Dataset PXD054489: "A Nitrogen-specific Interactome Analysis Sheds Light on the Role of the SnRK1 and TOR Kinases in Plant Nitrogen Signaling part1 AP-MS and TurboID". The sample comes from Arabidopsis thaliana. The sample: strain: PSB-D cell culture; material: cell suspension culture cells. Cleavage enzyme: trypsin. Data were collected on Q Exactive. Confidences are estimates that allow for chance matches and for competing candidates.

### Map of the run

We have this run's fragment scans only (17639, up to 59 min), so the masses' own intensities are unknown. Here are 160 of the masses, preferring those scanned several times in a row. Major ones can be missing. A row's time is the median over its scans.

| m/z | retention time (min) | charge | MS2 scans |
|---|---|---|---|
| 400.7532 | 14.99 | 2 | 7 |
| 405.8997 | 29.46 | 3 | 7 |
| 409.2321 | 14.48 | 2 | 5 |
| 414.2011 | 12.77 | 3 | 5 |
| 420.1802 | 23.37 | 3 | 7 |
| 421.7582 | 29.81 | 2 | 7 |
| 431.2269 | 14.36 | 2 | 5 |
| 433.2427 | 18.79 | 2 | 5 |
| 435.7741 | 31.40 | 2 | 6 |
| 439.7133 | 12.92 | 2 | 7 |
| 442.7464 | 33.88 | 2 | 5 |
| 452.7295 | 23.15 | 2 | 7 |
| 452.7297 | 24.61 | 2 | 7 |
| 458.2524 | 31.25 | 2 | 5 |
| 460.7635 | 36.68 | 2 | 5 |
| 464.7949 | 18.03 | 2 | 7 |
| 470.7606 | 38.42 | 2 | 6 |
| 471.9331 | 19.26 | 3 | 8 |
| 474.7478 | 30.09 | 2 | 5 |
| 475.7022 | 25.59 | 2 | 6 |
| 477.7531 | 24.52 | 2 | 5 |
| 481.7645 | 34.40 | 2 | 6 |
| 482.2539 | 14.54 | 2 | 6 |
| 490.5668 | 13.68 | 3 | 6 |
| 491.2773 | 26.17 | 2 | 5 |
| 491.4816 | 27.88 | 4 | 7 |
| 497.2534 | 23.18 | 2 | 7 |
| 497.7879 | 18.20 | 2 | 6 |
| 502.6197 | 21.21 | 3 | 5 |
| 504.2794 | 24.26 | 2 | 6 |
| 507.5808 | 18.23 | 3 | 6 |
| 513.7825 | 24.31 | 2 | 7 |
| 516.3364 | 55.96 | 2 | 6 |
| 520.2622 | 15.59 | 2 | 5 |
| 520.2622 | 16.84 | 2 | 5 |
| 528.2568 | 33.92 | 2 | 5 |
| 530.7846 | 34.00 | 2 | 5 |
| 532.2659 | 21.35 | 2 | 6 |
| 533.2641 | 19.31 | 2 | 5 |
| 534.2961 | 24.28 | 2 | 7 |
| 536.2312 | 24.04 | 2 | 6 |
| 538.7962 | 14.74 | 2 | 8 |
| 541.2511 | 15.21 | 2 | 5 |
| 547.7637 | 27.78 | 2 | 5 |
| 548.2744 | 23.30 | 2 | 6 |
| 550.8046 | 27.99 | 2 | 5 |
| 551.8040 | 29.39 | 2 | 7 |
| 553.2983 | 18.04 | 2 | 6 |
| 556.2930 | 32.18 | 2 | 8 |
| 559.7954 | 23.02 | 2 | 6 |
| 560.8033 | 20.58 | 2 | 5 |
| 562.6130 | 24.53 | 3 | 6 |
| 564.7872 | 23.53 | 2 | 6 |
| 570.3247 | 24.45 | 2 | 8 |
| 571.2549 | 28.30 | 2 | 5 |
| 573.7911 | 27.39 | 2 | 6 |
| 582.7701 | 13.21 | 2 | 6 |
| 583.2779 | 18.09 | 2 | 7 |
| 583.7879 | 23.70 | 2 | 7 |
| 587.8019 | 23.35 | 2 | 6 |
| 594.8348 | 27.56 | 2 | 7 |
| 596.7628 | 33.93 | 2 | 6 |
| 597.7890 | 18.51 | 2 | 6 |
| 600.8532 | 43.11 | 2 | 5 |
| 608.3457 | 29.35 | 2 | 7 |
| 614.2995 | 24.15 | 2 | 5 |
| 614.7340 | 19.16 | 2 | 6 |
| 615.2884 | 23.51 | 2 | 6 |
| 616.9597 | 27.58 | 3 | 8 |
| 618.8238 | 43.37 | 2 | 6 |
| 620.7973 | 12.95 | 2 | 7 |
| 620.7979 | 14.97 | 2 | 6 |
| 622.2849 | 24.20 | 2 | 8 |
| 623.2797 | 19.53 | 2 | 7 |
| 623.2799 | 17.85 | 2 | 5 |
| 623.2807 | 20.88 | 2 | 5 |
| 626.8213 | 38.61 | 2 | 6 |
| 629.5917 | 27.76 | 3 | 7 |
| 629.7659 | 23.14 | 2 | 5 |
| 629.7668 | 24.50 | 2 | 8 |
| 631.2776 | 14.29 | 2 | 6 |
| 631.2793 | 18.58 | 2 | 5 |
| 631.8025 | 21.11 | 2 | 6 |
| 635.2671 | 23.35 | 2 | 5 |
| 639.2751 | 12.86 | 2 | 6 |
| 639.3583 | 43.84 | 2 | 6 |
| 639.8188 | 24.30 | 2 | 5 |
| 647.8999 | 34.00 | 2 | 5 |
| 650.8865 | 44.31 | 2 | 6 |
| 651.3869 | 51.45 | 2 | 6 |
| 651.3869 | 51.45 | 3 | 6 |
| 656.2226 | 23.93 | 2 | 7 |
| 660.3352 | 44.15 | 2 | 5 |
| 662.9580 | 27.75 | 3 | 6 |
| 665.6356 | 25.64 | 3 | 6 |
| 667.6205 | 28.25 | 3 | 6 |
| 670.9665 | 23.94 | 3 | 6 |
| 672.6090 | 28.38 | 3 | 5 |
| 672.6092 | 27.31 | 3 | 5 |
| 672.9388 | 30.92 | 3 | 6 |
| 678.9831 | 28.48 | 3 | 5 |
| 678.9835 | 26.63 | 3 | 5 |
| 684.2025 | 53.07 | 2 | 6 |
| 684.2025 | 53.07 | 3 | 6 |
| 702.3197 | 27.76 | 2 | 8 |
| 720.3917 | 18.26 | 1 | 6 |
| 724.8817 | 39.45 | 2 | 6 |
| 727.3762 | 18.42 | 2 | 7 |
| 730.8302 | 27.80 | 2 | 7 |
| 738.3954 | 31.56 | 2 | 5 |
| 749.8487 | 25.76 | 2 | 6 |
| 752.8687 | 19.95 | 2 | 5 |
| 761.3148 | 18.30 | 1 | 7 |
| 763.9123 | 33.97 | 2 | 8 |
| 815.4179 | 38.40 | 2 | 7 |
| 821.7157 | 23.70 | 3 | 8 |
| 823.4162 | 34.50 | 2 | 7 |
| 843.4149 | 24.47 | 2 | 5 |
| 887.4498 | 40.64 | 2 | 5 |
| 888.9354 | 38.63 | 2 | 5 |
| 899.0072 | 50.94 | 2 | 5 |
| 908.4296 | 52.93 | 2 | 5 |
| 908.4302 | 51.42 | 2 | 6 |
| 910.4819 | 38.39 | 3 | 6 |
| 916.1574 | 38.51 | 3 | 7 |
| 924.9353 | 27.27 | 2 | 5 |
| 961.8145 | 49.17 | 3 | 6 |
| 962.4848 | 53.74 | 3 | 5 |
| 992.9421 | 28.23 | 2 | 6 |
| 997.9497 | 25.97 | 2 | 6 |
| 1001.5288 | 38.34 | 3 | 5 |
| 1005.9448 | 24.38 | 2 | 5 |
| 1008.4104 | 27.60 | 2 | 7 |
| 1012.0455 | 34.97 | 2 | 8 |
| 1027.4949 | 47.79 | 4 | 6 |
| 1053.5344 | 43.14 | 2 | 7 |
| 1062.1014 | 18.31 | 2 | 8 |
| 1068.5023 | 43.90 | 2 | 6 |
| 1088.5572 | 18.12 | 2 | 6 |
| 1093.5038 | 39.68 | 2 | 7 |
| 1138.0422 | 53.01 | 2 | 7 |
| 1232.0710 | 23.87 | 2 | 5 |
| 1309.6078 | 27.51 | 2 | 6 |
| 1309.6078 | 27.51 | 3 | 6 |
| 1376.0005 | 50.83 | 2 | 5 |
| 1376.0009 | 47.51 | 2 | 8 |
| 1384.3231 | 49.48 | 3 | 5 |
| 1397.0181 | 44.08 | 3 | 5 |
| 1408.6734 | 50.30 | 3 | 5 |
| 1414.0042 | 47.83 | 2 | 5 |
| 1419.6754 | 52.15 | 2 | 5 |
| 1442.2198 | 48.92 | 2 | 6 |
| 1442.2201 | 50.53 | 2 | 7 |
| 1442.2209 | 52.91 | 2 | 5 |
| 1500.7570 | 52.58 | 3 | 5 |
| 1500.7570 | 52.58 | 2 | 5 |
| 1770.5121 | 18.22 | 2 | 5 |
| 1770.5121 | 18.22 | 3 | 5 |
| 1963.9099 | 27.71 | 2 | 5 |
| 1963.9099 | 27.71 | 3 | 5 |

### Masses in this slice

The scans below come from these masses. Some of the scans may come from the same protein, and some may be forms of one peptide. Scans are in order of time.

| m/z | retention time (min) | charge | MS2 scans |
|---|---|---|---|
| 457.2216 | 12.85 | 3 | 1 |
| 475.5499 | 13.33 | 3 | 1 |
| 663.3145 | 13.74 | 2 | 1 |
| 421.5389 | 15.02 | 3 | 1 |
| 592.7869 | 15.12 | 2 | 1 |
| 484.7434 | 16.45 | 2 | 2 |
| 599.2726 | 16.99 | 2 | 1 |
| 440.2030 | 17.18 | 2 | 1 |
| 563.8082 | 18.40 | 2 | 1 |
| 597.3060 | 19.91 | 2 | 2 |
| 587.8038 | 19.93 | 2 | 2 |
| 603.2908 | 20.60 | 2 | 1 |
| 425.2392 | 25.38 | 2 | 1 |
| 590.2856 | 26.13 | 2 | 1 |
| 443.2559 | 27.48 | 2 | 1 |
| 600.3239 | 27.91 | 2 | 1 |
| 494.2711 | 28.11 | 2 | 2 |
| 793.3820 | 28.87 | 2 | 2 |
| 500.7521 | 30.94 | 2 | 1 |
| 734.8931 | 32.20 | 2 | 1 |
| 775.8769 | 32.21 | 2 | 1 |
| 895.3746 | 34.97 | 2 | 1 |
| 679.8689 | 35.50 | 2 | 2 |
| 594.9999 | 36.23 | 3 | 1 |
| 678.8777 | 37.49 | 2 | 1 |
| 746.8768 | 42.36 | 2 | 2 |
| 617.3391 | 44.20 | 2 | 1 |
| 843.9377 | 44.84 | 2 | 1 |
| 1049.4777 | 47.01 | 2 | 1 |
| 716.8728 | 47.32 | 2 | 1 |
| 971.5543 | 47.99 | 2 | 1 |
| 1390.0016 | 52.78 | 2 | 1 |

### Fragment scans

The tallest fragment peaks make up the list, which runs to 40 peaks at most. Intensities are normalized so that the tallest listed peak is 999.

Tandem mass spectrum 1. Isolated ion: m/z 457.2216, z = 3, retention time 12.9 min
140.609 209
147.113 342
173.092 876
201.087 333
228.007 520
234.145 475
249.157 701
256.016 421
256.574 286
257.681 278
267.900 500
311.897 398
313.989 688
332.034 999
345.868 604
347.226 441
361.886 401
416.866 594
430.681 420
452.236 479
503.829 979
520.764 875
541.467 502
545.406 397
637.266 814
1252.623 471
Suggested sequence: AEEHHQQYLSK
Confidence: high, 99%
Next best: none
From: Peptide methionine sulfoxide reductase A1 (MSRA1, Q9FKF7) (or a close relative)
Fragment matches:
| m/z | ion |
|---|---|
| 173.092 | a2+ |
| 520.764 | y8++ |
| 452.236 | y7++ |
| 234.145 | y2+ |
| 347.226 | y3+ |
| 430.681 | b7++ |
| 147.113 | y1+ |
| 201.087 | b2+ |

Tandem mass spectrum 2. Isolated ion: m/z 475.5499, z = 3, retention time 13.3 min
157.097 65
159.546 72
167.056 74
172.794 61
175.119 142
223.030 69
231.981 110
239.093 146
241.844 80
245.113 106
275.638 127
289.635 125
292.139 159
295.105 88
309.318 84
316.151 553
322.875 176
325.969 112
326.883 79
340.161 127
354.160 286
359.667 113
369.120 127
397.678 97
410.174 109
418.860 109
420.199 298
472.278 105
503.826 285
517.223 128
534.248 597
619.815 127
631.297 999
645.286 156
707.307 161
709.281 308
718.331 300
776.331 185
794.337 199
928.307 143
Suggested sequence: PGHQSAESPNMNR
Confidence: fairly high, 90%
Next best: none
Fragment matches:
| m/z | ion |
|---|---|
| 631.297 | y5+ |
| 534.248 | y4+ |
| 316.151 | y5++ |
| 718.331 | y6+ |
| 420.199 | b4+ |
| 354.160 | b7++ |
| 794.337 | b8+ |
| 776.331 | b8-H2O+ |
| 707.307 | b7+ |
| 292.139 | b3+ |
| 175.119 | y1+ |
| 517.223 | y4-NH3+ |
| 289.635 | b6++ |
| 359.667 | y6++ |
| 245.113 | b5-H2O++ |
| 397.678 | b8++ |

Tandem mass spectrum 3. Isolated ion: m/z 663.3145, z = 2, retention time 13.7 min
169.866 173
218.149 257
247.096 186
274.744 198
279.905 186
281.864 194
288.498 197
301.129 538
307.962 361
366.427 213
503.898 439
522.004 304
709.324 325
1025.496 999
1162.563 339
Suggested sequence: YHAEGHGLQDAK
Confidence: medium, 80%
Next best: another sequence or form [very low, 20%]
From: Ubiquitin C-terminal hydrolase 12 (UBP12, Q9FPT1), if the peptide is right
Fragment matches:
| m/z | ion |
|---|---|
| 1025.496 | y10+ |
| 301.129 | b2+ |
| 1162.563 | y11+ |
| 218.149 | y2+ |

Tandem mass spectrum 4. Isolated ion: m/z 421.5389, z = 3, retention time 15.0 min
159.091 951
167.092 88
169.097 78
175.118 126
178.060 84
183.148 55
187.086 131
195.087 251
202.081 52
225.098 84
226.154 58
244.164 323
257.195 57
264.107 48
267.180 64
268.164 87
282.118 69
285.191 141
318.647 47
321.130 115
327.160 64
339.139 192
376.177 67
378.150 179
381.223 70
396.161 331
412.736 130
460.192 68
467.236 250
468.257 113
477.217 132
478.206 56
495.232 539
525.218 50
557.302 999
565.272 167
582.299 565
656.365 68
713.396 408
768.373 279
Suggested sequence: GHSNVWNSHPK
Confidence: high, 99%
Next best: none
From: Small ribosomal subunit protein uS14z/uS14y/uS14x (RPS29A, Q680P8)
Fragment matches:
| m/z | ion |
|---|---|
| 159.091 | immonium W |
| 582.299 | y5+ |
| 495.232 | b5+ |
| 396.161 | b4+ |
| 244.164 | y2+ |
| 768.373 | y6+ |
| 195.087 | b2+ |
| 467.236 | a5+ |
| 339.139 | internal-HSN |
| 378.150 | b4-H2O+ |
| 565.272 | y5-NH3+ |
| 477.217 | b5-H2O+ |
| 321.130 | internal-HSN-H2O |
| 468.257 | y4+ |
| 167.092 | a2+ |
| 225.098 | internal-HS |
| 381.223 | y3+ |
| 282.118 | b3+ |
| 376.177 | y6-NH3++ |
| 226.154 | y2-H2O+ |
| 478.206 | b5-NH3+ |
| 202.081 | internal-SN |
| 525.218 | internal-WNSH |
| 264.107 | b3-H2O+ |

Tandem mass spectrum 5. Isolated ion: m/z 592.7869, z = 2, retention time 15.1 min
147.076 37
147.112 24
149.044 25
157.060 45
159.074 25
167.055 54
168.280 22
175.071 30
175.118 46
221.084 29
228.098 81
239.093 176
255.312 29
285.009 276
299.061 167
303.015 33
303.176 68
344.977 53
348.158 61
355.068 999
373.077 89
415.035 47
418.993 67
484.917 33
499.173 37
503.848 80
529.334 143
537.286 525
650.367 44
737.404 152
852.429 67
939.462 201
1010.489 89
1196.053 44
Suggested sequence: SSASDSLPHQR
Confidence: high, 99%
Next best: none
From: Protein TONNEAU 1b (TON1B, Q9FQ24)
Fragment matches:
| m/z | ion |
|---|---|
| 537.286 | y4+ |
| 939.462 | y8+ |
| 737.404 | y6+ |
| 1010.489 | y9+ |
| 228.098 | b3-H2O+ |
| 303.176 | y2+ |
| 852.429 | y7+ |
| 175.118 | y1+ |
| 157.060 | b2-H2O+ |
| 650.367 | y5+ |
| 147.076 | a2+ |
| 175.071 | b2+ |

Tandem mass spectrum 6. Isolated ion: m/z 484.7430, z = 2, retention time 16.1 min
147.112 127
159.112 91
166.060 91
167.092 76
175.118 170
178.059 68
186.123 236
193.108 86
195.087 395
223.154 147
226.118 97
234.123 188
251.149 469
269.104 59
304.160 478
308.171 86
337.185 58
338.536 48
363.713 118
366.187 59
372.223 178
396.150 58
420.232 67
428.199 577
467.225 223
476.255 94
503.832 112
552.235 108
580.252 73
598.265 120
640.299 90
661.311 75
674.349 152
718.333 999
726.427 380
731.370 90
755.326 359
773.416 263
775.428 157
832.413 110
Suggested sequence: LHGIEDER
Confidence: high, 98%
Next best: none
From: Tubulin-folding cofactor E (TFCE, Q8GRL7)
Fragment matches:
| m/z | ion |
|---|---|
| 718.333 | y6+ |
| 428.199 | y7++ |
| 304.160 | y2+ |
| 251.149 | b2+ |
| 195.087 | internal-HG |
| 175.118 | y1+ |
| 223.154 | a2+ |
| 308.171 | b3+ |
| 167.092 | internal-HG-CO |
| 661.311 | y5+ |

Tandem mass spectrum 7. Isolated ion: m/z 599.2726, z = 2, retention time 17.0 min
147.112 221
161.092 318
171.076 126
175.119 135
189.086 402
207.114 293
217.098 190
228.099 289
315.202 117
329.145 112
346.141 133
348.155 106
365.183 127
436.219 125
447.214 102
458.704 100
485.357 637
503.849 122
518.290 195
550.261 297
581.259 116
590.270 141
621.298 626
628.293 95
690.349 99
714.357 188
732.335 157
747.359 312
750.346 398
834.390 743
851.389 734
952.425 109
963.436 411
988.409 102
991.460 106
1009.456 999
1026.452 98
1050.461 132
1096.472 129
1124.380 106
Suggested sequence: FSESGGDGSGGIK
Confidence: high, 99%
Next best: none
From: Peroxisomal membrane protein PEX14 (PEX14, Q9FXT6)
Fragment matches:
| m/z | ion |
|---|---|
| 834.390 | y10+ |
| 963.436 | y11+ |
| 747.359 | y9+ |
| 207.114 | a2+ |
| 147.112 | y1+ |
| 518.290 | y6+ |
| 217.098 | b2-H2O+ |
| 590.270 | parent-H2O++ |
| 346.141 | b3-H2O+ |
| 1050.461 | y12+ |
| 365.183 | y9-H2O++ |
| 690.349 | y8+ |

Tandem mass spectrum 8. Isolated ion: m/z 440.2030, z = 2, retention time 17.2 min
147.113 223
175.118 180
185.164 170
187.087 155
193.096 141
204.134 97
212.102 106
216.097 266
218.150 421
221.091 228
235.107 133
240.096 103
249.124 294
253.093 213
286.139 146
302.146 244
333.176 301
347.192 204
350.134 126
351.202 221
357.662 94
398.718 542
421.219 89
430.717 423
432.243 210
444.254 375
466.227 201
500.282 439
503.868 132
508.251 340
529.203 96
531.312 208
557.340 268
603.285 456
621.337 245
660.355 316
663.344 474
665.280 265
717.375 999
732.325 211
Suggested sequence: FEHDFGK
Confidence: high, 99%
Next best: none
From: non-specific serine/threonine protein kinase (AT9943_LOCUS18925, A0A7G2F6V9)
Fragment matches:
| m/z | ion |
|---|---|
| 603.285 | y5+ |
| 249.124 | a2+ |
| 302.146 | y5++ |
| 147.113 | y1+ |
| 351.202 | y3+ |
| 732.325 | y6+ |
| 466.227 | y4+ |
| 204.134 | y2+ |
| 529.203 | b4+ |
| 357.662 | y6-H2O++ |

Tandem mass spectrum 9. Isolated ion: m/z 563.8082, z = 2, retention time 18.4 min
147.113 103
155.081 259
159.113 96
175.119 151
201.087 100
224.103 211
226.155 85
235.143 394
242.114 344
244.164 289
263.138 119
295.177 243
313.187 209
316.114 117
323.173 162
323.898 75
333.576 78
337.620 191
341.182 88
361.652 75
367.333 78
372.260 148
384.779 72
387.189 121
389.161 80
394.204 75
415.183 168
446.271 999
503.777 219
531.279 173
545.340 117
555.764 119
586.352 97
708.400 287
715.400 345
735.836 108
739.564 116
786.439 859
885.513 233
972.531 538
Suggested sequence: GPSVAEDVKPK
Confidence: high, 99%
Next best: none
From: RNA-directed DNA methylation 4 (RDM4, Q8GYP3)
Fragment matches:
| m/z | ion |
|---|---|
| 786.439 | y7+ |
| 972.531 | y9+ |
| 715.400 | y6+ |
| 242.114 | b3+ |
| 244.164 | y2+ |
| 155.081 | b2+ |
| 885.513 | y8+ |
| 224.103 | b3-H2O+ |
| 313.187 | a4+ |
| 415.183 | internal-VAED |
| 323.173 | b4-H2O+ |
| 372.260 | y3+ |
| 387.189 | internal-SVAE |
| 316.114 | internal-AED |
| 147.113 | y1+ |
| 201.087 | internal-AE |
| 586.352 | y5+ |
| 341.182 | b4+ |
| 226.155 | y2-H2O+ |
| 394.204 | b5-H2O+ |

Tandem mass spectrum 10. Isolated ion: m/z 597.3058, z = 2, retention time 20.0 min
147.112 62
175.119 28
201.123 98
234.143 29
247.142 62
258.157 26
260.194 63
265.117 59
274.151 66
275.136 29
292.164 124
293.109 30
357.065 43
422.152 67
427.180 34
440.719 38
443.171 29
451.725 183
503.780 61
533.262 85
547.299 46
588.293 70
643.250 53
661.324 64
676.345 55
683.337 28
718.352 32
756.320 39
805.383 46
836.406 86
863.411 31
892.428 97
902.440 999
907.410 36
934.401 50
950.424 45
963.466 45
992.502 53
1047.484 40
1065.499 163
Suggested sequence: KYPEEASELK
Confidence: high, 99%
Next best: none
From: Transketolase-1, chloroplastic (TKL-1, Q8RWV0)
Fragment matches:
| m/z | ion |
|---|---|
| 902.440 | y8+ |
| 451.725 | y8++ |
| 1065.499 | y9+ |
| 292.164 | b2+ |
| 533.262 | y9++ |
| 588.293 | parent-H2O++ |
| 274.151 | b2-H2O+ |
| 260.194 | y2+ |
| 147.112 | y1+ |
| 676.345 | y6+ |
| 643.250 | internal-PEEASE |
| 934.401 | b8+ |
| 805.383 | b7+ |
| 547.299 | y5+ |
| 1047.484 | b9+ |
| 427.180 | internal-PEEA |
| 718.352 | b6+ |
| 275.136 | b2-NH3+ |

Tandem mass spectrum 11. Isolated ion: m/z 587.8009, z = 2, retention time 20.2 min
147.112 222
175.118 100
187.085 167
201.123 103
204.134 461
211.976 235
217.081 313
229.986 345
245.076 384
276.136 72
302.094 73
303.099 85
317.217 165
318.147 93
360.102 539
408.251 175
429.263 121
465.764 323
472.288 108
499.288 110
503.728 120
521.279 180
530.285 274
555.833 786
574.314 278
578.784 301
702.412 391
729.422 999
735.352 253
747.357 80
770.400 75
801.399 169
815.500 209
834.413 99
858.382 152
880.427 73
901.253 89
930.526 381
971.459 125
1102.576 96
Suggested sequence: DEDLKEQIGK
Confidence: high, 99%
Next best: none
From: Ubiquitin C-terminal hydrolase 12 (UBP12, Q9FPT1)
Fragment matches:
| m/z | ion |
|---|---|
| 360.102 | b3+ |
| 204.134 | y2+ |
| 702.412 | y6+ |
| 245.076 | b2+ |
| 930.526 | y8+ |
| 465.764 | y8++ |
| 217.081 | a2+ |
| 574.314 | y5+ |
| 530.285 | y9++ |
| 147.112 | y1+ |
| 815.500 | y7+ |
| 521.279 | y9-H2O++ |
| 408.251 | y7++ |
| 317.217 | y3+ |
| 858.382 | b7+ |
| 971.459 | b8+ |
| 499.288 | internal-LKEQ |

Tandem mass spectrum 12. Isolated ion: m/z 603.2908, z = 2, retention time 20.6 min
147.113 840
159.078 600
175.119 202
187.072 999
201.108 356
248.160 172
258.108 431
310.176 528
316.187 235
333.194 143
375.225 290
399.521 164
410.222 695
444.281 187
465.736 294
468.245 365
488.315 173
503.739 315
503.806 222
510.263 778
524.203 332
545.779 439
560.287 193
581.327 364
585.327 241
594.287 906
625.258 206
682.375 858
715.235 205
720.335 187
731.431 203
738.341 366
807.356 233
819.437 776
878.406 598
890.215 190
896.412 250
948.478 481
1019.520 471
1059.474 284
Suggested sequence: DAAEHTLSAYK
Confidence: high, 99%
Next best: none
From: a variant or close relative of 14-3-3-like protein GF14 chi (GRF1, P42643)
Fragment matches:
| m/z | ion |
|---|---|
| 187.072 | b2+ |
| 594.287 | parent-H2O++ |
| 682.375 | y6+ |
| 147.113 | y1+ |
| 510.263 | y9++ |
| 819.437 | y7+ |
| 410.222 | y7++ |
| 159.078 | a2+ |
| 878.406 | b9-H2O+ |
| 310.176 | y2+ |
| 948.478 | y8+ |
| 1019.520 | y9+ |
| 545.779 | y10++ |
| 258.108 | b3+ |
| 738.341 | b7+ |
| 468.245 | y4+ |
| 581.327 | y5+ |
| 465.736 | y8-H2O++ |
| 1059.474 | b10+ |
| 896.412 | b9+ |
| 807.356 | b8-H2O+ |
| 625.258 | b6+ |
| 720.335 | b7-H2O+ |

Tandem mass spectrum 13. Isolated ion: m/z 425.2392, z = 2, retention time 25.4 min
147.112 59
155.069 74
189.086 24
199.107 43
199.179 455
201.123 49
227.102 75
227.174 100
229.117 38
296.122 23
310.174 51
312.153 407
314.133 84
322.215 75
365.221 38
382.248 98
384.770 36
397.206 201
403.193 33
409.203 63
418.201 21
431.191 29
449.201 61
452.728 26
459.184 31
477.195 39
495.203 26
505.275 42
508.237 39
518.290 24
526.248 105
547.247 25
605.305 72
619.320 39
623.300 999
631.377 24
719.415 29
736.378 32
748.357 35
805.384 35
Suggested sequence: LLPESYK
Confidence: high, 99%
Next best: none
From: Monodehydroascorbate reductase 1, peroxisomal (MDAR1, Q9LFA3)
Fragment matches:
| m/z | ion |
|---|---|
| 623.300 | y5+ |
| 199.179 | a2+ |
| 312.153 | y5++ |
| 397.206 | y3+ |
| 526.248 | y4+ |
| 227.174 | b2+ |
| 314.133 | internal-PES |
| 227.102 | internal-PE |
| 147.112 | y1+ |
| 310.174 | y2+ |
| 199.107 | internal-PE-CO |
| 508.237 | y4-H2O+ |
| 477.195 | internal-PESY |
| 736.378 | y6+ |
| 296.122 | internal-PES-H2O |

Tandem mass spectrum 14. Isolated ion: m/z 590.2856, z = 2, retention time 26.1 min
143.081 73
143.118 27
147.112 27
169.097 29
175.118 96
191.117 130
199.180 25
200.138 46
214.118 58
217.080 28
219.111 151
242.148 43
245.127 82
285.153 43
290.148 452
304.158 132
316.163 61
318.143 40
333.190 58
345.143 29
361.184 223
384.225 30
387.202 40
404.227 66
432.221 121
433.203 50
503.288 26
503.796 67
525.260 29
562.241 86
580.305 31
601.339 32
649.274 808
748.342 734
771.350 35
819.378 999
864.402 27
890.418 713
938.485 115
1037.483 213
Suggested sequence: AAFAAVSEEER
Confidence: high, 99%
Next best: none
From: Phosphoenolpyruvate carboxykinase (ATP) 1 (PCK1, Q9T074)
Fragment matches:
| m/z | ion |
|---|---|
| 819.378 | y7+ |
| 649.274 | y5+ |
| 748.342 | y6+ |
| 890.418 | y8+ |
| 290.148 | b3+ |
| 361.184 | b4+ |
| 1037.483 | y9+ |
| 219.111 | internal-AF |
| 304.158 | y2+ |
| 191.117 | internal-AF-CO |
| 432.221 | b5+ |
| 175.118 | y1+ |
| 562.241 | y4+ |
| 143.081 | b2+ |
| 404.227 | a5+ |
| 333.190 | a4+ |
| 433.203 | y3+ |
| 242.148 | internal-AAV |
| 217.080 | internal-SE |

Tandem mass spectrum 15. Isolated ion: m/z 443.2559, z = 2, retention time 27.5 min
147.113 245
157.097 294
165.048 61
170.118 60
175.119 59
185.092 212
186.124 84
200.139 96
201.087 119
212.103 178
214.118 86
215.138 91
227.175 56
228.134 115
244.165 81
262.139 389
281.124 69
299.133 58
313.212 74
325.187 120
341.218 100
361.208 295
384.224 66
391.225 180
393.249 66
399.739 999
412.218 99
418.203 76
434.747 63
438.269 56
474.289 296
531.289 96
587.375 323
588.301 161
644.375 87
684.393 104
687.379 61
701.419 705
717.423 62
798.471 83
Suggested sequence: SPNLLVDK
Confidence: high, 99%
Next best: none
From: non-specific serine/threonine protein kinase (AT9943_LOCUS18925, A0A7G2F6V9) (or a close relative)
Fragment matches:
| m/z | ion |
|---|---|
| 399.739 | y7++ |
| 701.419 | y6+ |
| 262.139 | y2+ |
| 587.375 | y5+ |
| 474.289 | y4+ |
| 361.208 | y3+ |
| 157.097 | a2+ |
| 147.113 | y1+ |
| 185.092 | b2+ |
| 391.225 | y7-NH3++ |
| 212.103 | internal-PN |
| 325.187 | internal-PNL |
| 228.134 | internal-NL |
| 684.393 | y6-NH3+ |
| 341.218 | internal-NLL |
| 412.218 | b4+ |
| 200.139 | internal-NL-CO |
| 798.471 | y7+ |
| 281.124 | b3-H2O+ |
| 384.224 | a4+ |
| 299.133 | b3+ |
| 438.269 | internal-PNLL |
| 227.175 | internal-LL |

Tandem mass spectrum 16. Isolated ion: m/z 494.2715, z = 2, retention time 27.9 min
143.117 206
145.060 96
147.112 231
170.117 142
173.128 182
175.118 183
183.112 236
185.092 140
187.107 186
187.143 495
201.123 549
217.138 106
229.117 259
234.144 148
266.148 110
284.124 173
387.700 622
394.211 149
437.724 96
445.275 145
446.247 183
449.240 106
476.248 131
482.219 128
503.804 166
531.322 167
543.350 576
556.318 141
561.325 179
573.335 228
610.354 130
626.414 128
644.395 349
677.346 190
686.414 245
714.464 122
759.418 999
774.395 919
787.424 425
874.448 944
Suggested sequence: ISPEVLDSK
Confidence: medium, 75%
Next best: another sequence or form [very low, 25%]
From: Scar-like domain-containing protein WAVE 5 (WAVE5, Q5XPK0), if the peptide is right
Fragment matches:
| m/z | ion |
|---|---|
| 874.448 | y8+ |
| 201.123 | b2+ |
| 787.424 | y7+ |
| 183.112 | b2-H2O+ |
| 147.112 | y1+ |
| 173.128 | a2+ |
| 561.325 | y5+ |
| 394.211 | y7++ |
| 234.144 | y2+ |
| 437.724 | y8++ |

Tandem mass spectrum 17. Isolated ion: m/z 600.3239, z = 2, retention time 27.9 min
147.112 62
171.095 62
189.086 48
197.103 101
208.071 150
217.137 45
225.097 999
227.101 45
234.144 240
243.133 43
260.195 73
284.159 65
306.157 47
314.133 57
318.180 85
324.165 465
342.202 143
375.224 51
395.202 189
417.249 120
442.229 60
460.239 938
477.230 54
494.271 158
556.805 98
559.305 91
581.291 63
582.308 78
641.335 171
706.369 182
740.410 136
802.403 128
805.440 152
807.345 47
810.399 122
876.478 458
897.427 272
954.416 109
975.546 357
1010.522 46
Suggested sequence: SHVAVFVPESK
Confidence: high, 99%
Next best: none
From: Eukaryotic translation initiation factor 2A (At1g73180, Q9CAT3)
Fragment matches:
| m/z | ion |
|---|---|
| 225.097 | b2+ |
| 460.239 | y4+ |
| 324.165 | b3+ |
| 876.478 | y8+ |
| 975.546 | y9+ |
| 234.144 | y2+ |
| 395.202 | b4+ |
| 706.369 | y6+ |
| 641.335 | b6+ |
| 494.271 | b5+ |
| 805.440 | y7+ |
| 740.410 | b7+ |
| 417.249 | internal-VAVF |
| 197.103 | a2+ |
| 556.805 | y10++ |
| 559.305 | y5+ |
| 318.180 | internal-AVF |
| 147.112 | y1+ |
| 442.229 | y4-H2O+ |
| 314.133 | internal-PES |
| 306.157 | b3-H2O+ |
| 227.101 | internal-PE |

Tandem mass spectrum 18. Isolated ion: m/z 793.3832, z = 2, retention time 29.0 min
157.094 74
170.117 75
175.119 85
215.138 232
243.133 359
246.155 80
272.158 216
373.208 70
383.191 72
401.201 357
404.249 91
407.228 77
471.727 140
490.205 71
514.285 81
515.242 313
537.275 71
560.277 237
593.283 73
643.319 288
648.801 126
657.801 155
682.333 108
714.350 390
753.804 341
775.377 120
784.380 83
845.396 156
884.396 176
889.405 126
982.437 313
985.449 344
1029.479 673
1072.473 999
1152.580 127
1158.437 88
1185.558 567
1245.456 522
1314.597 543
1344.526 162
Suggested sequence: SAIELSTSDYDKEK
Confidence: high, 99%
Next best: none
From: Chaperonin CPN60, mitochondrial (CPN60, P29197)
Fragment matches:
| m/z | ion |
|---|---|
| 1072.473 | y9+ |
| 1185.558 | y10+ |
| 1314.597 | y11+ |
| 714.350 | y12++ |
| 243.133 | internal-IE |
| 401.201 | b4+ |
| 985.449 | y8+ |
| 215.138 | internal-IE-CO |
| 272.158 | b3+ |
| 884.396 | y7+ |
| 657.801 | y11++ |
| 648.801 | y11-H2O++ |
| 682.333 | y5+ |
| 404.249 | y3+ |
| 784.380 | parent-H2O++ |
| 514.285 | b5+ |
| 593.283 | y10++ |
| 383.191 | b4-H2O+ |
| 373.208 | a4+ |

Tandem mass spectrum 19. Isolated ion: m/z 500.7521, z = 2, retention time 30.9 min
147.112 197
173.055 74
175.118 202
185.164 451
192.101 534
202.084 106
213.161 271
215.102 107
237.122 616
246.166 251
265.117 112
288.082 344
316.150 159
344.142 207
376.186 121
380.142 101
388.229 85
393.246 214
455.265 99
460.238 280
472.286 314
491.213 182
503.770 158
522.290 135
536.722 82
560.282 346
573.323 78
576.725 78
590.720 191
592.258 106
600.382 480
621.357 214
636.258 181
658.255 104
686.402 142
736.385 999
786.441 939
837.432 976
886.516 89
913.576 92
Suggested sequence: YTDVEFVK
Confidence: high, 99%
Next best: none
From: hypothetical protein (AXX17_At1g64030, A0A178WI55)
Fragment matches:
| m/z | ion |
|---|---|
| 736.385 | y6+ |
| 837.432 | y7+ |
| 237.122 | a2+ |
| 621.357 | y5+ |
| 393.246 | y3+ |
| 344.142 | internal-DVE |
| 147.112 | y1+ |
| 491.213 | internal-DVEF |
| 316.150 | internal-TDV |
| 522.290 | y4+ |
| 376.186 | internal-VEF |
| 265.117 | b2+ |
| 380.142 | b3+ |

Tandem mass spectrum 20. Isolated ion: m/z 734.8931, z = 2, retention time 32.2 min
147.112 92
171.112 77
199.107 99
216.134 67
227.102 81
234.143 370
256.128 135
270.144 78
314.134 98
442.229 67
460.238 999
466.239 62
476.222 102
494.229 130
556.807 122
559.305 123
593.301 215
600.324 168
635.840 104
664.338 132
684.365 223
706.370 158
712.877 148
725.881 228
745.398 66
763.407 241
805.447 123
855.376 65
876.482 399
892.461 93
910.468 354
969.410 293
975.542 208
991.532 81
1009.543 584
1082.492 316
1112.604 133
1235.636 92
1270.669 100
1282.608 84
Compared with scan 17, the neutral mass is about 269.14 Da heavier. Shared peaks include that scan's y2+, y4+, y5+, y6+, y7+, y8+, y9+ and y10++. Shifted by that mass: scan 17's b2+ to 494.229 (b5+ here), b3+ to 593.301 (b6+ here), b4+ to 664.338 (b7+ here), b5+ to 763.407 (b8+ here), b6+ to 910.468 (b9+ here).
Suggested sequence: TPASHVAVFVPESK
Confidence: high, 99%
Next best: none
From: Eukaryotic translation initiation factor 2A (At1g73180, Q9CAT3)
Fragment matches:
| m/z | ion |
|---|---|
| 460.238 | y4+ |
| 1009.543 | b10+ |
| 876.482 | y8+ |
| 234.143 | y2+ |
| 910.468 | b9+ |
| 763.407 | b8+ |
| 725.881 | parent-H2O++ |
| 684.365 | y13++ |
| 593.301 | b6+ |
| 975.542 | y9+ |
| 600.324 | y11++ |
| 706.370 | y6+ |
| 256.128 | internal-PAS |
| 1112.604 | y10+ |
| 664.338 | b7+ |
| 494.229 | b5+ |
| 559.305 | y5+ |
| 805.447 | y7+ |
| 556.807 | y10++ |
| 635.840 | y12++ |
| 476.222 | b5-H2O+ |
| 1270.669 | y12+ |
| 199.107 | b2+ |
| 314.134 | internal-PES |
| 892.461 | b9-H2O+ |
| 147.112 | y1+ |
| 1235.636 | b12+ |
| 991.532 | b10-H2O+ |
| 227.102 | internal-PE |
| 270.144 | b3+ |
| 171.112 | a2+ |
| 216.134 | y2-H2O+ |
| 442.229 | y4-H2O+ |
| 745.398 | b8-H2O+ |
| 466.239 | a5+ |

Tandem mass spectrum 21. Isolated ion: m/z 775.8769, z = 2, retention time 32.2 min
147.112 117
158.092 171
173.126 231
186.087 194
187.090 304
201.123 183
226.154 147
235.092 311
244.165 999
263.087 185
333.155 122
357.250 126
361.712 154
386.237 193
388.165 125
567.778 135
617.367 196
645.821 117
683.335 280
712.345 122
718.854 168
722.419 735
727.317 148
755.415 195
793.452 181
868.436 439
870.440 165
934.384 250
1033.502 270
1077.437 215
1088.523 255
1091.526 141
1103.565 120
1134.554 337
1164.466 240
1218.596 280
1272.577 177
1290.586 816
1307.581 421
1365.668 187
Suggested sequence: NAFDDEKNPYLPK
Confidence: high, 99%
Next best: none
From: Asparagine synthetase [glutamine-hydrolyzing] 3 (ASN3, Q9LFU1)
Fragment matches:
| m/z | ion |
|---|---|
| 244.165 | y2+ |
| 1307.581 | b11+ |
| 683.335 | y11++ |
| 1218.596 | y10+ |
| 934.384 | b8+ |
| 617.367 | y5+ |
| 186.087 | b2+ |
| 1365.668 | y11+ |
| 158.092 | a2+ |
| 718.854 | y12++ |
| 226.154 | y2-H2O+ |
| 357.250 | y3+ |
| 333.155 | b3+ |
| 1103.565 | y9+ |
| 147.112 | y1+ |

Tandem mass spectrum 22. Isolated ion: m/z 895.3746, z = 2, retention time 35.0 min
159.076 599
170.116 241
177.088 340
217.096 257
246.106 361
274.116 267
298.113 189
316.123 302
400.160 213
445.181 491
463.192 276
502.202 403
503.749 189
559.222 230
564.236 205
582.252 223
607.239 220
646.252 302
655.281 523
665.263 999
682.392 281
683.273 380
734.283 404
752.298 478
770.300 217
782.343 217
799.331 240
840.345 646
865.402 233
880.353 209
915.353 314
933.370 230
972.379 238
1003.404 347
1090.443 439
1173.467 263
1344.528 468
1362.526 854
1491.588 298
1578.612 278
Suggested sequence: no peptide assigned

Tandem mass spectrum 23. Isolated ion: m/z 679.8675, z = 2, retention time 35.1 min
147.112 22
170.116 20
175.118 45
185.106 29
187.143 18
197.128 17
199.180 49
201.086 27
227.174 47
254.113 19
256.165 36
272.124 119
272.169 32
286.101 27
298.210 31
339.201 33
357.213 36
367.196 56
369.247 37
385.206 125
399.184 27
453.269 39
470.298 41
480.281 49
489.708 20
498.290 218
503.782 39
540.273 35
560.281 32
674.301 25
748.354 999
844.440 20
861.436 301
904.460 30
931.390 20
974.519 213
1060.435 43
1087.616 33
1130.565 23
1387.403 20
Suggested sequence: EAALLIPSSAGSSR
Confidence: fairly high, 90%
Next best: none
From: AUGMIN subunit 6 (AUG6, Q94BP7)
Fragment matches:
| m/z | ion |
|---|---|
| 748.354 | y8+ |
| 861.436 | y9+ |
| 498.290 | b5+ |
| 974.519 | y10+ |
| 385.206 | b4+ |
| 272.124 | b3+ |
| 367.196 | b4-H2O+ |
| 199.180 | internal-LL-CO |
| 480.281 | b5-H2O+ |
| 227.174 | internal-LL |
| 175.118 | y1+ |
| 470.298 | a5+ |
| 369.247 | internal-AALL |
| 256.165 | internal-AAL |
| 357.213 | a4+ |
| 1087.616 | y11+ |
| 298.210 | internal-ALL |
| 201.086 | b2+ |
| 254.113 | b3-H2O+ |

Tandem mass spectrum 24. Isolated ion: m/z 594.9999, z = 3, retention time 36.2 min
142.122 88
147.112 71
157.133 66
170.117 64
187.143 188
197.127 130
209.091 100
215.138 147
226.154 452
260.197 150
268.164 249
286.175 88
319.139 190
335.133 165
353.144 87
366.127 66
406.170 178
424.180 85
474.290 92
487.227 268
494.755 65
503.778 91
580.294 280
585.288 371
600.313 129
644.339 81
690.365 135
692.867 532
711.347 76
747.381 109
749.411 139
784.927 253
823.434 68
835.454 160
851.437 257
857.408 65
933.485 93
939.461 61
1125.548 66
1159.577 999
Suggested sequence: LTAIPKPEGSVTDVDLK
Confidence: high, 99%
Next best: none
From: Probable desiccation-related protein LEA14 (LEA14, O03983)
Fragment matches:
| m/z | ion |
|---|---|
| 1159.577 | y11+ |
| 692.867 | y13++ |
| 226.154 | internal-PK |
| 580.294 | y11++ |
| 784.927 | y15++ |
| 268.164 | b3-H2O+ |
| 187.143 | a2+ |
| 835.454 | y16++ |
| 260.197 | y2+ |
| 215.138 | b2+ |
| 749.411 | y14++ |
| 690.365 | y6+ |
| 197.127 | b2-H2O+ |
| 933.485 | y9+ |
| 474.290 | y4+ |
| 286.175 | b3+ |
| 644.339 | y12++ |
| 147.112 | y1+ |

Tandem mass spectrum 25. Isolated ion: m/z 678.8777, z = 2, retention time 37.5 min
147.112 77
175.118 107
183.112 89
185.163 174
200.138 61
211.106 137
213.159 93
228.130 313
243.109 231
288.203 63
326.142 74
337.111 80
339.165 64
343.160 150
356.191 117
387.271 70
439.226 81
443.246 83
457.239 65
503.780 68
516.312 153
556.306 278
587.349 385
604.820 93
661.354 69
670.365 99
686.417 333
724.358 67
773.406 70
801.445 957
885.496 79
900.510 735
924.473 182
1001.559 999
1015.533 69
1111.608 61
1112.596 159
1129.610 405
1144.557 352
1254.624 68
Suggested sequence: INQTVDVAEVIR
Confidence: high, 99%
Next best: none
From: AUGMIN subunit 6 (AUG6, Q94BP7)
Fragment matches:
| m/z | ion |
|---|---|
| 1001.559 | y9+ |
| 801.445 | y7+ |
| 900.510 | y8+ |
| 1129.610 | y10+ |
| 587.349 | y5+ |
| 686.417 | y6+ |
| 228.130 | b2+ |
| 556.306 | b5+ |
| 243.109 | internal-NQ |
| 185.163 | internal-VI-CO |
| 1112.596 | y10-NH3+ |
| 516.312 | y4+ |
| 211.106 | b2-NH3+ |
| 356.191 | b3+ |
| 175.118 | y1+ |
| 670.365 | parent-NH3++ |
| 213.159 | internal-VI |
| 439.226 | b4-H2O+ |
| 387.271 | y3+ |
| 457.239 | b4+ |
| 339.165 | b3-NH3+ |
| 288.203 | y2+ |
| 1111.608 | y10-H2O+ |
| 200.138 | a2+ |

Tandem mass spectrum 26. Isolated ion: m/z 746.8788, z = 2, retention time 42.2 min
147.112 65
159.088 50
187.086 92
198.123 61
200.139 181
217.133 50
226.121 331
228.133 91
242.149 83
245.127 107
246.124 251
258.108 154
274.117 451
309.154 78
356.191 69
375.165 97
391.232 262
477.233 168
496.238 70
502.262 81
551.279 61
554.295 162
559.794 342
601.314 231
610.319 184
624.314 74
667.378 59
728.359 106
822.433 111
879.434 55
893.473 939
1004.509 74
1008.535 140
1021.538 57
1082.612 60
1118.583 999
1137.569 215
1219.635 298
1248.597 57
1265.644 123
Suggested sequence: SWTPQPEIYPFK
Confidence: high, 99%
Next best: none
From: hypothetical protein (AXX17_At1g64030, A0A178WI55)
Fragment matches:
| m/z | ion |
|---|---|
| 1118.583 | y9+ |
| 893.473 | y7+ |
| 274.117 | b2+ |
| 559.794 | y9++ |
| 1219.635 | y10+ |
| 391.232 | y3+ |
| 246.124 | a2+ |
| 601.314 | y10-H2O++ |
| 610.319 | y10++ |
| 554.295 | y4+ |
| 245.127 | internal-PF |
| 728.359 | internal-PQPEIY |
| 375.165 | b3+ |
| 502.262 | y8-H2O++ |
| 1004.509 | y8-NH3+ |
| 147.112 | y1+ |
| 551.279 | y9-NH3++ |
| 667.378 | y5+ |
| 1021.538 | y8+ |
| 217.133 | internal-PF-CO |

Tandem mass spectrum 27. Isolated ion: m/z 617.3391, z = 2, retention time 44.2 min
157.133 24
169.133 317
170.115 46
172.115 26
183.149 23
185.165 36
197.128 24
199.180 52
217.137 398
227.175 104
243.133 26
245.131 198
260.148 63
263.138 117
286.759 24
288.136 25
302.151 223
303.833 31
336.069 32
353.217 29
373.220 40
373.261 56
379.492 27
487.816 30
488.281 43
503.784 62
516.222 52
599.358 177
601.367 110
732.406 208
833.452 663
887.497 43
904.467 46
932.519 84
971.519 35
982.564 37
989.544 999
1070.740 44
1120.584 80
Suggested sequence: LMGVTMLDVVR
Confidence: high, 99%
Next best: none
From: Malate dehydrogenase 1, peroxisomal (PMDH1, O82399)
Fragment matches:
| m/z | ion |
|---|---|
| 989.544 | y9+ |
| 833.452 | y7+ |
| 217.137 | a2+ |
| 302.151 | b3+ |
| 732.406 | y6+ |
| 245.131 | b2+ |
| 601.367 | y5+ |
| 932.519 | y8+ |
| 1120.584 | y10+ |
| 488.281 | y4+ |
| 288.136 | internal-MGV |

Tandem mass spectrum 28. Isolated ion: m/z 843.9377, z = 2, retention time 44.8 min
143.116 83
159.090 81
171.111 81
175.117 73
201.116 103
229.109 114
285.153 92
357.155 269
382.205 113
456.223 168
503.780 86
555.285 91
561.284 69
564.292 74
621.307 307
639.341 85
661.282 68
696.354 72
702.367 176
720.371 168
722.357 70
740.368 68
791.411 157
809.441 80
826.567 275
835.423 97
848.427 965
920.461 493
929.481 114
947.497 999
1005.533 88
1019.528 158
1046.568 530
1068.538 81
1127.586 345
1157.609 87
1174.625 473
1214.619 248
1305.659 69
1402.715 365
Suggested sequence: GLNPMQVVGAVGFQNR
Confidence: high, 99%
Next best: none
From: non-specific serine/threonine protein kinase (AT9943_LOCUS18925, A0A7G2F6V9)
Fragment matches:
| m/z | ion |
|---|---|
| 947.497 | y9+ |
| 848.427 | y8+ |
| 1046.568 | y10+ |
| 1174.625 | y11+ |
| 1402.715 | y13+ |
| 621.307 | y5+ |
| 357.155 | internal-PMQ |
| 456.223 | internal-LNPM |
| 720.371 | y6+ |
| 791.411 | y7+ |
| 382.205 | b4+ |
| 835.423 | parent-NH3++ |
| 285.153 | b3+ |
| 143.116 | a2+ |
| 171.111 | b2+ |
| 175.117 | y1+ |
| 722.357 | b7-H2O+ |
| 1305.659 | y12+ |
| 740.368 | b7+ |

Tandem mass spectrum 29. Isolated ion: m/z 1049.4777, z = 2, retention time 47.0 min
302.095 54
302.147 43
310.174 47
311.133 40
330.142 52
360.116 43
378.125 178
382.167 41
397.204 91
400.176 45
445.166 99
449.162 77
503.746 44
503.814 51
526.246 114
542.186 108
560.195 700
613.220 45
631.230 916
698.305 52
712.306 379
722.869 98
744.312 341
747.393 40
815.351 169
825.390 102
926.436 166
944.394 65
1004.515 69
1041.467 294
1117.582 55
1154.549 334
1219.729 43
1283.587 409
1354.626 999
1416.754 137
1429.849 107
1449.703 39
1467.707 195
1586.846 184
Suggested sequence: [Gln->pyro-Glu]-QAFDDAIAELDTLGEESYK
Confidence: high, 99%
Next best: none
From: 14-3-3-like protein GF14 psi (GRF3, P42644)
Fragment matches:
| m/z | ion |
|---|---|
| 1354.626 | y12+ |
| 631.230 | b6+ |
| 560.195 | b5+ |
| 1283.587 | y11+ |
| 712.306 | y6+ |
| 744.312 | b7+ |
| 1154.549 | y10+ |
| 1041.467 | y9+ |
| 1467.707 | y13+ |
| 378.125 | internal-FDD |
| 815.351 | b8+ |
| 926.436 | y8+ |
| 526.246 | y4+ |
| 542.186 | b5-H2O+ |
| 825.390 | y7+ |
| 445.166 | b4+ |
| 397.204 | y3+ |
| 449.162 | internal-AFDD |
| 944.394 | b9+ |
| 302.095 | internal-DDA |
| 330.142 | b3+ |
| 310.174 | y2+ |
| 613.220 | b6-H2O+ |
| 302.147 | a3+ |
| 1449.703 | y13-H2O+ |

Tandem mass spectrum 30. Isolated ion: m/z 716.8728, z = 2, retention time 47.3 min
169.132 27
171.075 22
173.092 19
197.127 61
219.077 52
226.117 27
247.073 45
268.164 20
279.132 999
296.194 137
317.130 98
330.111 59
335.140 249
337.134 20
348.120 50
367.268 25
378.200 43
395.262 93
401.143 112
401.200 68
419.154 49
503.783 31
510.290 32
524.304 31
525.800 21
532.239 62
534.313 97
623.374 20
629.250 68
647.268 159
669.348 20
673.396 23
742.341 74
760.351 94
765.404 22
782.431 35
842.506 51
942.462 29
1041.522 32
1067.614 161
Suggested sequence: DMTALDIPVVVPY
Confidence: high, 99%
Next best: none
From: Probable desiccation-related protein LEA14 (LEA14, O03983)
Fragment matches:
| m/z | ion |
|---|---|
| 279.132 | y2+ |
| 1067.614 | y10-H2O+ |
| 647.268 | b6+ |
| 296.194 | internal-PVV |
| 401.143 | b4-H2O+ |
| 760.351 | b7+ |
| 395.262 | internal-PVVV |
| 742.341 | b7-H2O+ |
| 401.200 | internal-TALD |
| 629.250 | b6-H2O+ |
| 532.239 | b5+ |
| 197.127 | internal-PV |
| 330.111 | b3-H2O+ |
| 219.077 | a2+ |
| 348.120 | b3+ |
| 419.154 | b4+ |
| 247.073 | b2+ |
| 378.200 | y3+ |
| 169.132 | internal-PV-CO |
| 673.396 | y6+ |
| 173.092 | internal-TA |

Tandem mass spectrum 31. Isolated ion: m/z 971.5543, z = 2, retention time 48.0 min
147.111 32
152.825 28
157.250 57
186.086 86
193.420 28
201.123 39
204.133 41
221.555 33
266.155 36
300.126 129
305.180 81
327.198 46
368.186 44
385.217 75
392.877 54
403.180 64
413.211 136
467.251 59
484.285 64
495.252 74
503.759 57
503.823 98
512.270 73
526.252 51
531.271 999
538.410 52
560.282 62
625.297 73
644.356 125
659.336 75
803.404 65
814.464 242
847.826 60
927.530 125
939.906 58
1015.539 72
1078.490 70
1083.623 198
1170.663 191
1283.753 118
Suggested sequence: ANNLVFLSGVLGLIPETGK
Confidence: high, 99%
Next best: none
From: Reactive Intermediate Deaminase A, chloroplastic (RIDA, Q94JQ4)
Fragment matches:
| m/z | ion |
|---|---|
| 531.271 | y5+ |
| 814.464 | y8+ |
| 1083.623 | y11+ |
| 1170.663 | y12+ |
| 413.211 | b4+ |
| 300.126 | b3+ |
| 927.530 | y18-NH3++ |
| 644.356 | y6+ |
| 1283.753 | y13+ |
| 186.086 | b2+ |
| 305.180 | y3+ |
| 659.336 | b6+ |
| 385.217 | a4+ |
| 495.252 | b5-NH3+ |
| 512.270 | b5+ |
| 1015.539 | b10+ |
| 484.285 | a5+ |
| 327.198 | internal-NLV |
| 204.133 | y2+ |
| 201.123 | internal-LS |
| 147.111 | y1+ |

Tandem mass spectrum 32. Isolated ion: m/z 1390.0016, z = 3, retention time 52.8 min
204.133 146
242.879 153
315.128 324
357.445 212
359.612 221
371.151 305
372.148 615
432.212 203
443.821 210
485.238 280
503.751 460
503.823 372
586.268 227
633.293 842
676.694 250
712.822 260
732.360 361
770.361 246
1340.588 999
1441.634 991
Suggested sequence: no reliable match

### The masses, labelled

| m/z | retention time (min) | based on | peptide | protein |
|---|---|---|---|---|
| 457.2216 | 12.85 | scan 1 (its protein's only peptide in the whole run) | AEEHHQQYLSK | MSRA1 (or a close relative) (rests on one peptide) |
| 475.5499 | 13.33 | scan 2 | PGHQSAESPNMNR | - |
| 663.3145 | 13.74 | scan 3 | YHAEGHGLQDAK (uncertain) | UBP12, if the peptide is right |
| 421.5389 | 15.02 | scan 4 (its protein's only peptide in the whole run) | GHSNVWNSHPK | RPS29A (rests on one peptide) |
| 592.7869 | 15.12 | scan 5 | SSASDSLPHQR | TON1B |
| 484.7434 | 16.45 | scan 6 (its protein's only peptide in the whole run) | LHGIEDER | TFCE (rests on one peptide) |
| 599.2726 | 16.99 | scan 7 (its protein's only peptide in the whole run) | FSESGGDGSGGIK | PEX14 (rests on one peptide) |
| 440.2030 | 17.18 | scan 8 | FEHDFGK | non-specific serine/threonine protein kinase (A0A7G2F6V9) |
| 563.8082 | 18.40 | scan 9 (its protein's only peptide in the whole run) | GPSVAEDVKPK | RDM4 (rests on one peptide) |
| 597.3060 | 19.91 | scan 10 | KYPEEASELK | TKL-1 |
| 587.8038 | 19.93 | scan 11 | DEDLKEQIGK | UBP12 |
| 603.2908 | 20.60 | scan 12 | DAAEHTLSAYK | a variant or close relative of GRF1 |
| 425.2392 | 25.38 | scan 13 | LLPESYK | MDAR1 |
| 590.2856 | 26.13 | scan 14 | AAFAAVSEEER | PCK1 |
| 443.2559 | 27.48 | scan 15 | SPNLLVDK | non-specific serine/threonine protein kinase (A0A7G2F6V9) (or a close relative) |
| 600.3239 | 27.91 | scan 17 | SHVAVFVPESK | Eukaryotic translation initiation factor 2A (Q9CAT3) |
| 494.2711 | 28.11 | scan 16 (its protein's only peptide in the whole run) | ISPEVLDSK (uncertain) | WAVE5, if the peptide is right (rests on one peptide) |
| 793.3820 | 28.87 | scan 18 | SAIELSTSDYDKEK | CPN60 |
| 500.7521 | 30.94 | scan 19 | YTDVEFVK | hypothetical protein (A0A178WI55) |
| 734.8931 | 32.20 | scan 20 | TPASHVAVFVPESK | Eukaryotic translation initiation factor 2A (Q9CAT3) |
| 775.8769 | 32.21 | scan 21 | NAFDDEKNPYLPK | ASN3 |
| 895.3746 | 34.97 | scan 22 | unlabelled | - |
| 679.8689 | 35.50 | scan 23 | EAALLIPSSAGSSR | AUG6 |
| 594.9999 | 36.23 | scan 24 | LTAIPKPEGSVTDVDLK | LEA14 |
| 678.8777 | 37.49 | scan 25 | INQTVDVAEVIR | AUG6 |
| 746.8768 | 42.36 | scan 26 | SWTPQPEIYPFK | hypothetical protein (A0A178WI55) |
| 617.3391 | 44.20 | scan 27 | LMGVTMLDVVR | PMDH1 |
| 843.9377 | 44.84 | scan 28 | GLNPMQVVGAVGFQNR | non-specific serine/threonine protein kinase (A0A7G2F6V9) |
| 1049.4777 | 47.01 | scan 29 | [Gln->pyro-Glu]-QAFDDAIAELDTLGEESYK | GRF3 |
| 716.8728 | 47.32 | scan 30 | DMTALDIPVVVPY | LEA14 |
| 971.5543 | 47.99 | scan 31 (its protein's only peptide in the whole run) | ANNLVFLSGVLGLIPETGK | RIDA (rests on one peptide) |
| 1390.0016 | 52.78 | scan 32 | unlabelled | - |

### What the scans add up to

- Scans 8, 15 and 28: 3 peptides of non-specific serine/threonine protein kinase (AT9943_LOCUS18925, A0A7G2F6V9). These scans cover residues 701-707, 1012-1019 and 1086-1101 of its 1193 residues. 1 of the peptides could also come from a close relative.
- Scans 17 and 20: 2 peptides of Eukaryotic translation initiation factor 2A (At1g73180, Q9CAT3). These scans cover residues 178-191 of its 513 residues.
- Scans 19 and 26: 2 peptides of hypothetical protein (AXX17_At1g64030, A0A178WI55). These scans cover residues 22-33 and 88-95 of its 148 residues.
- Scans 23 and 25: 2 peptides of AUGMIN subunit 6 (AUG6, Q94BP7). These scans cover residues 367-378 and 589-602 of its 741 residues.
- Scans 24 and 30: 2 peptides of Probable desiccation-related protein LEA14 (LEA14, O03983). These scans cover residues 16-32 and 86-98 of its 151 residues.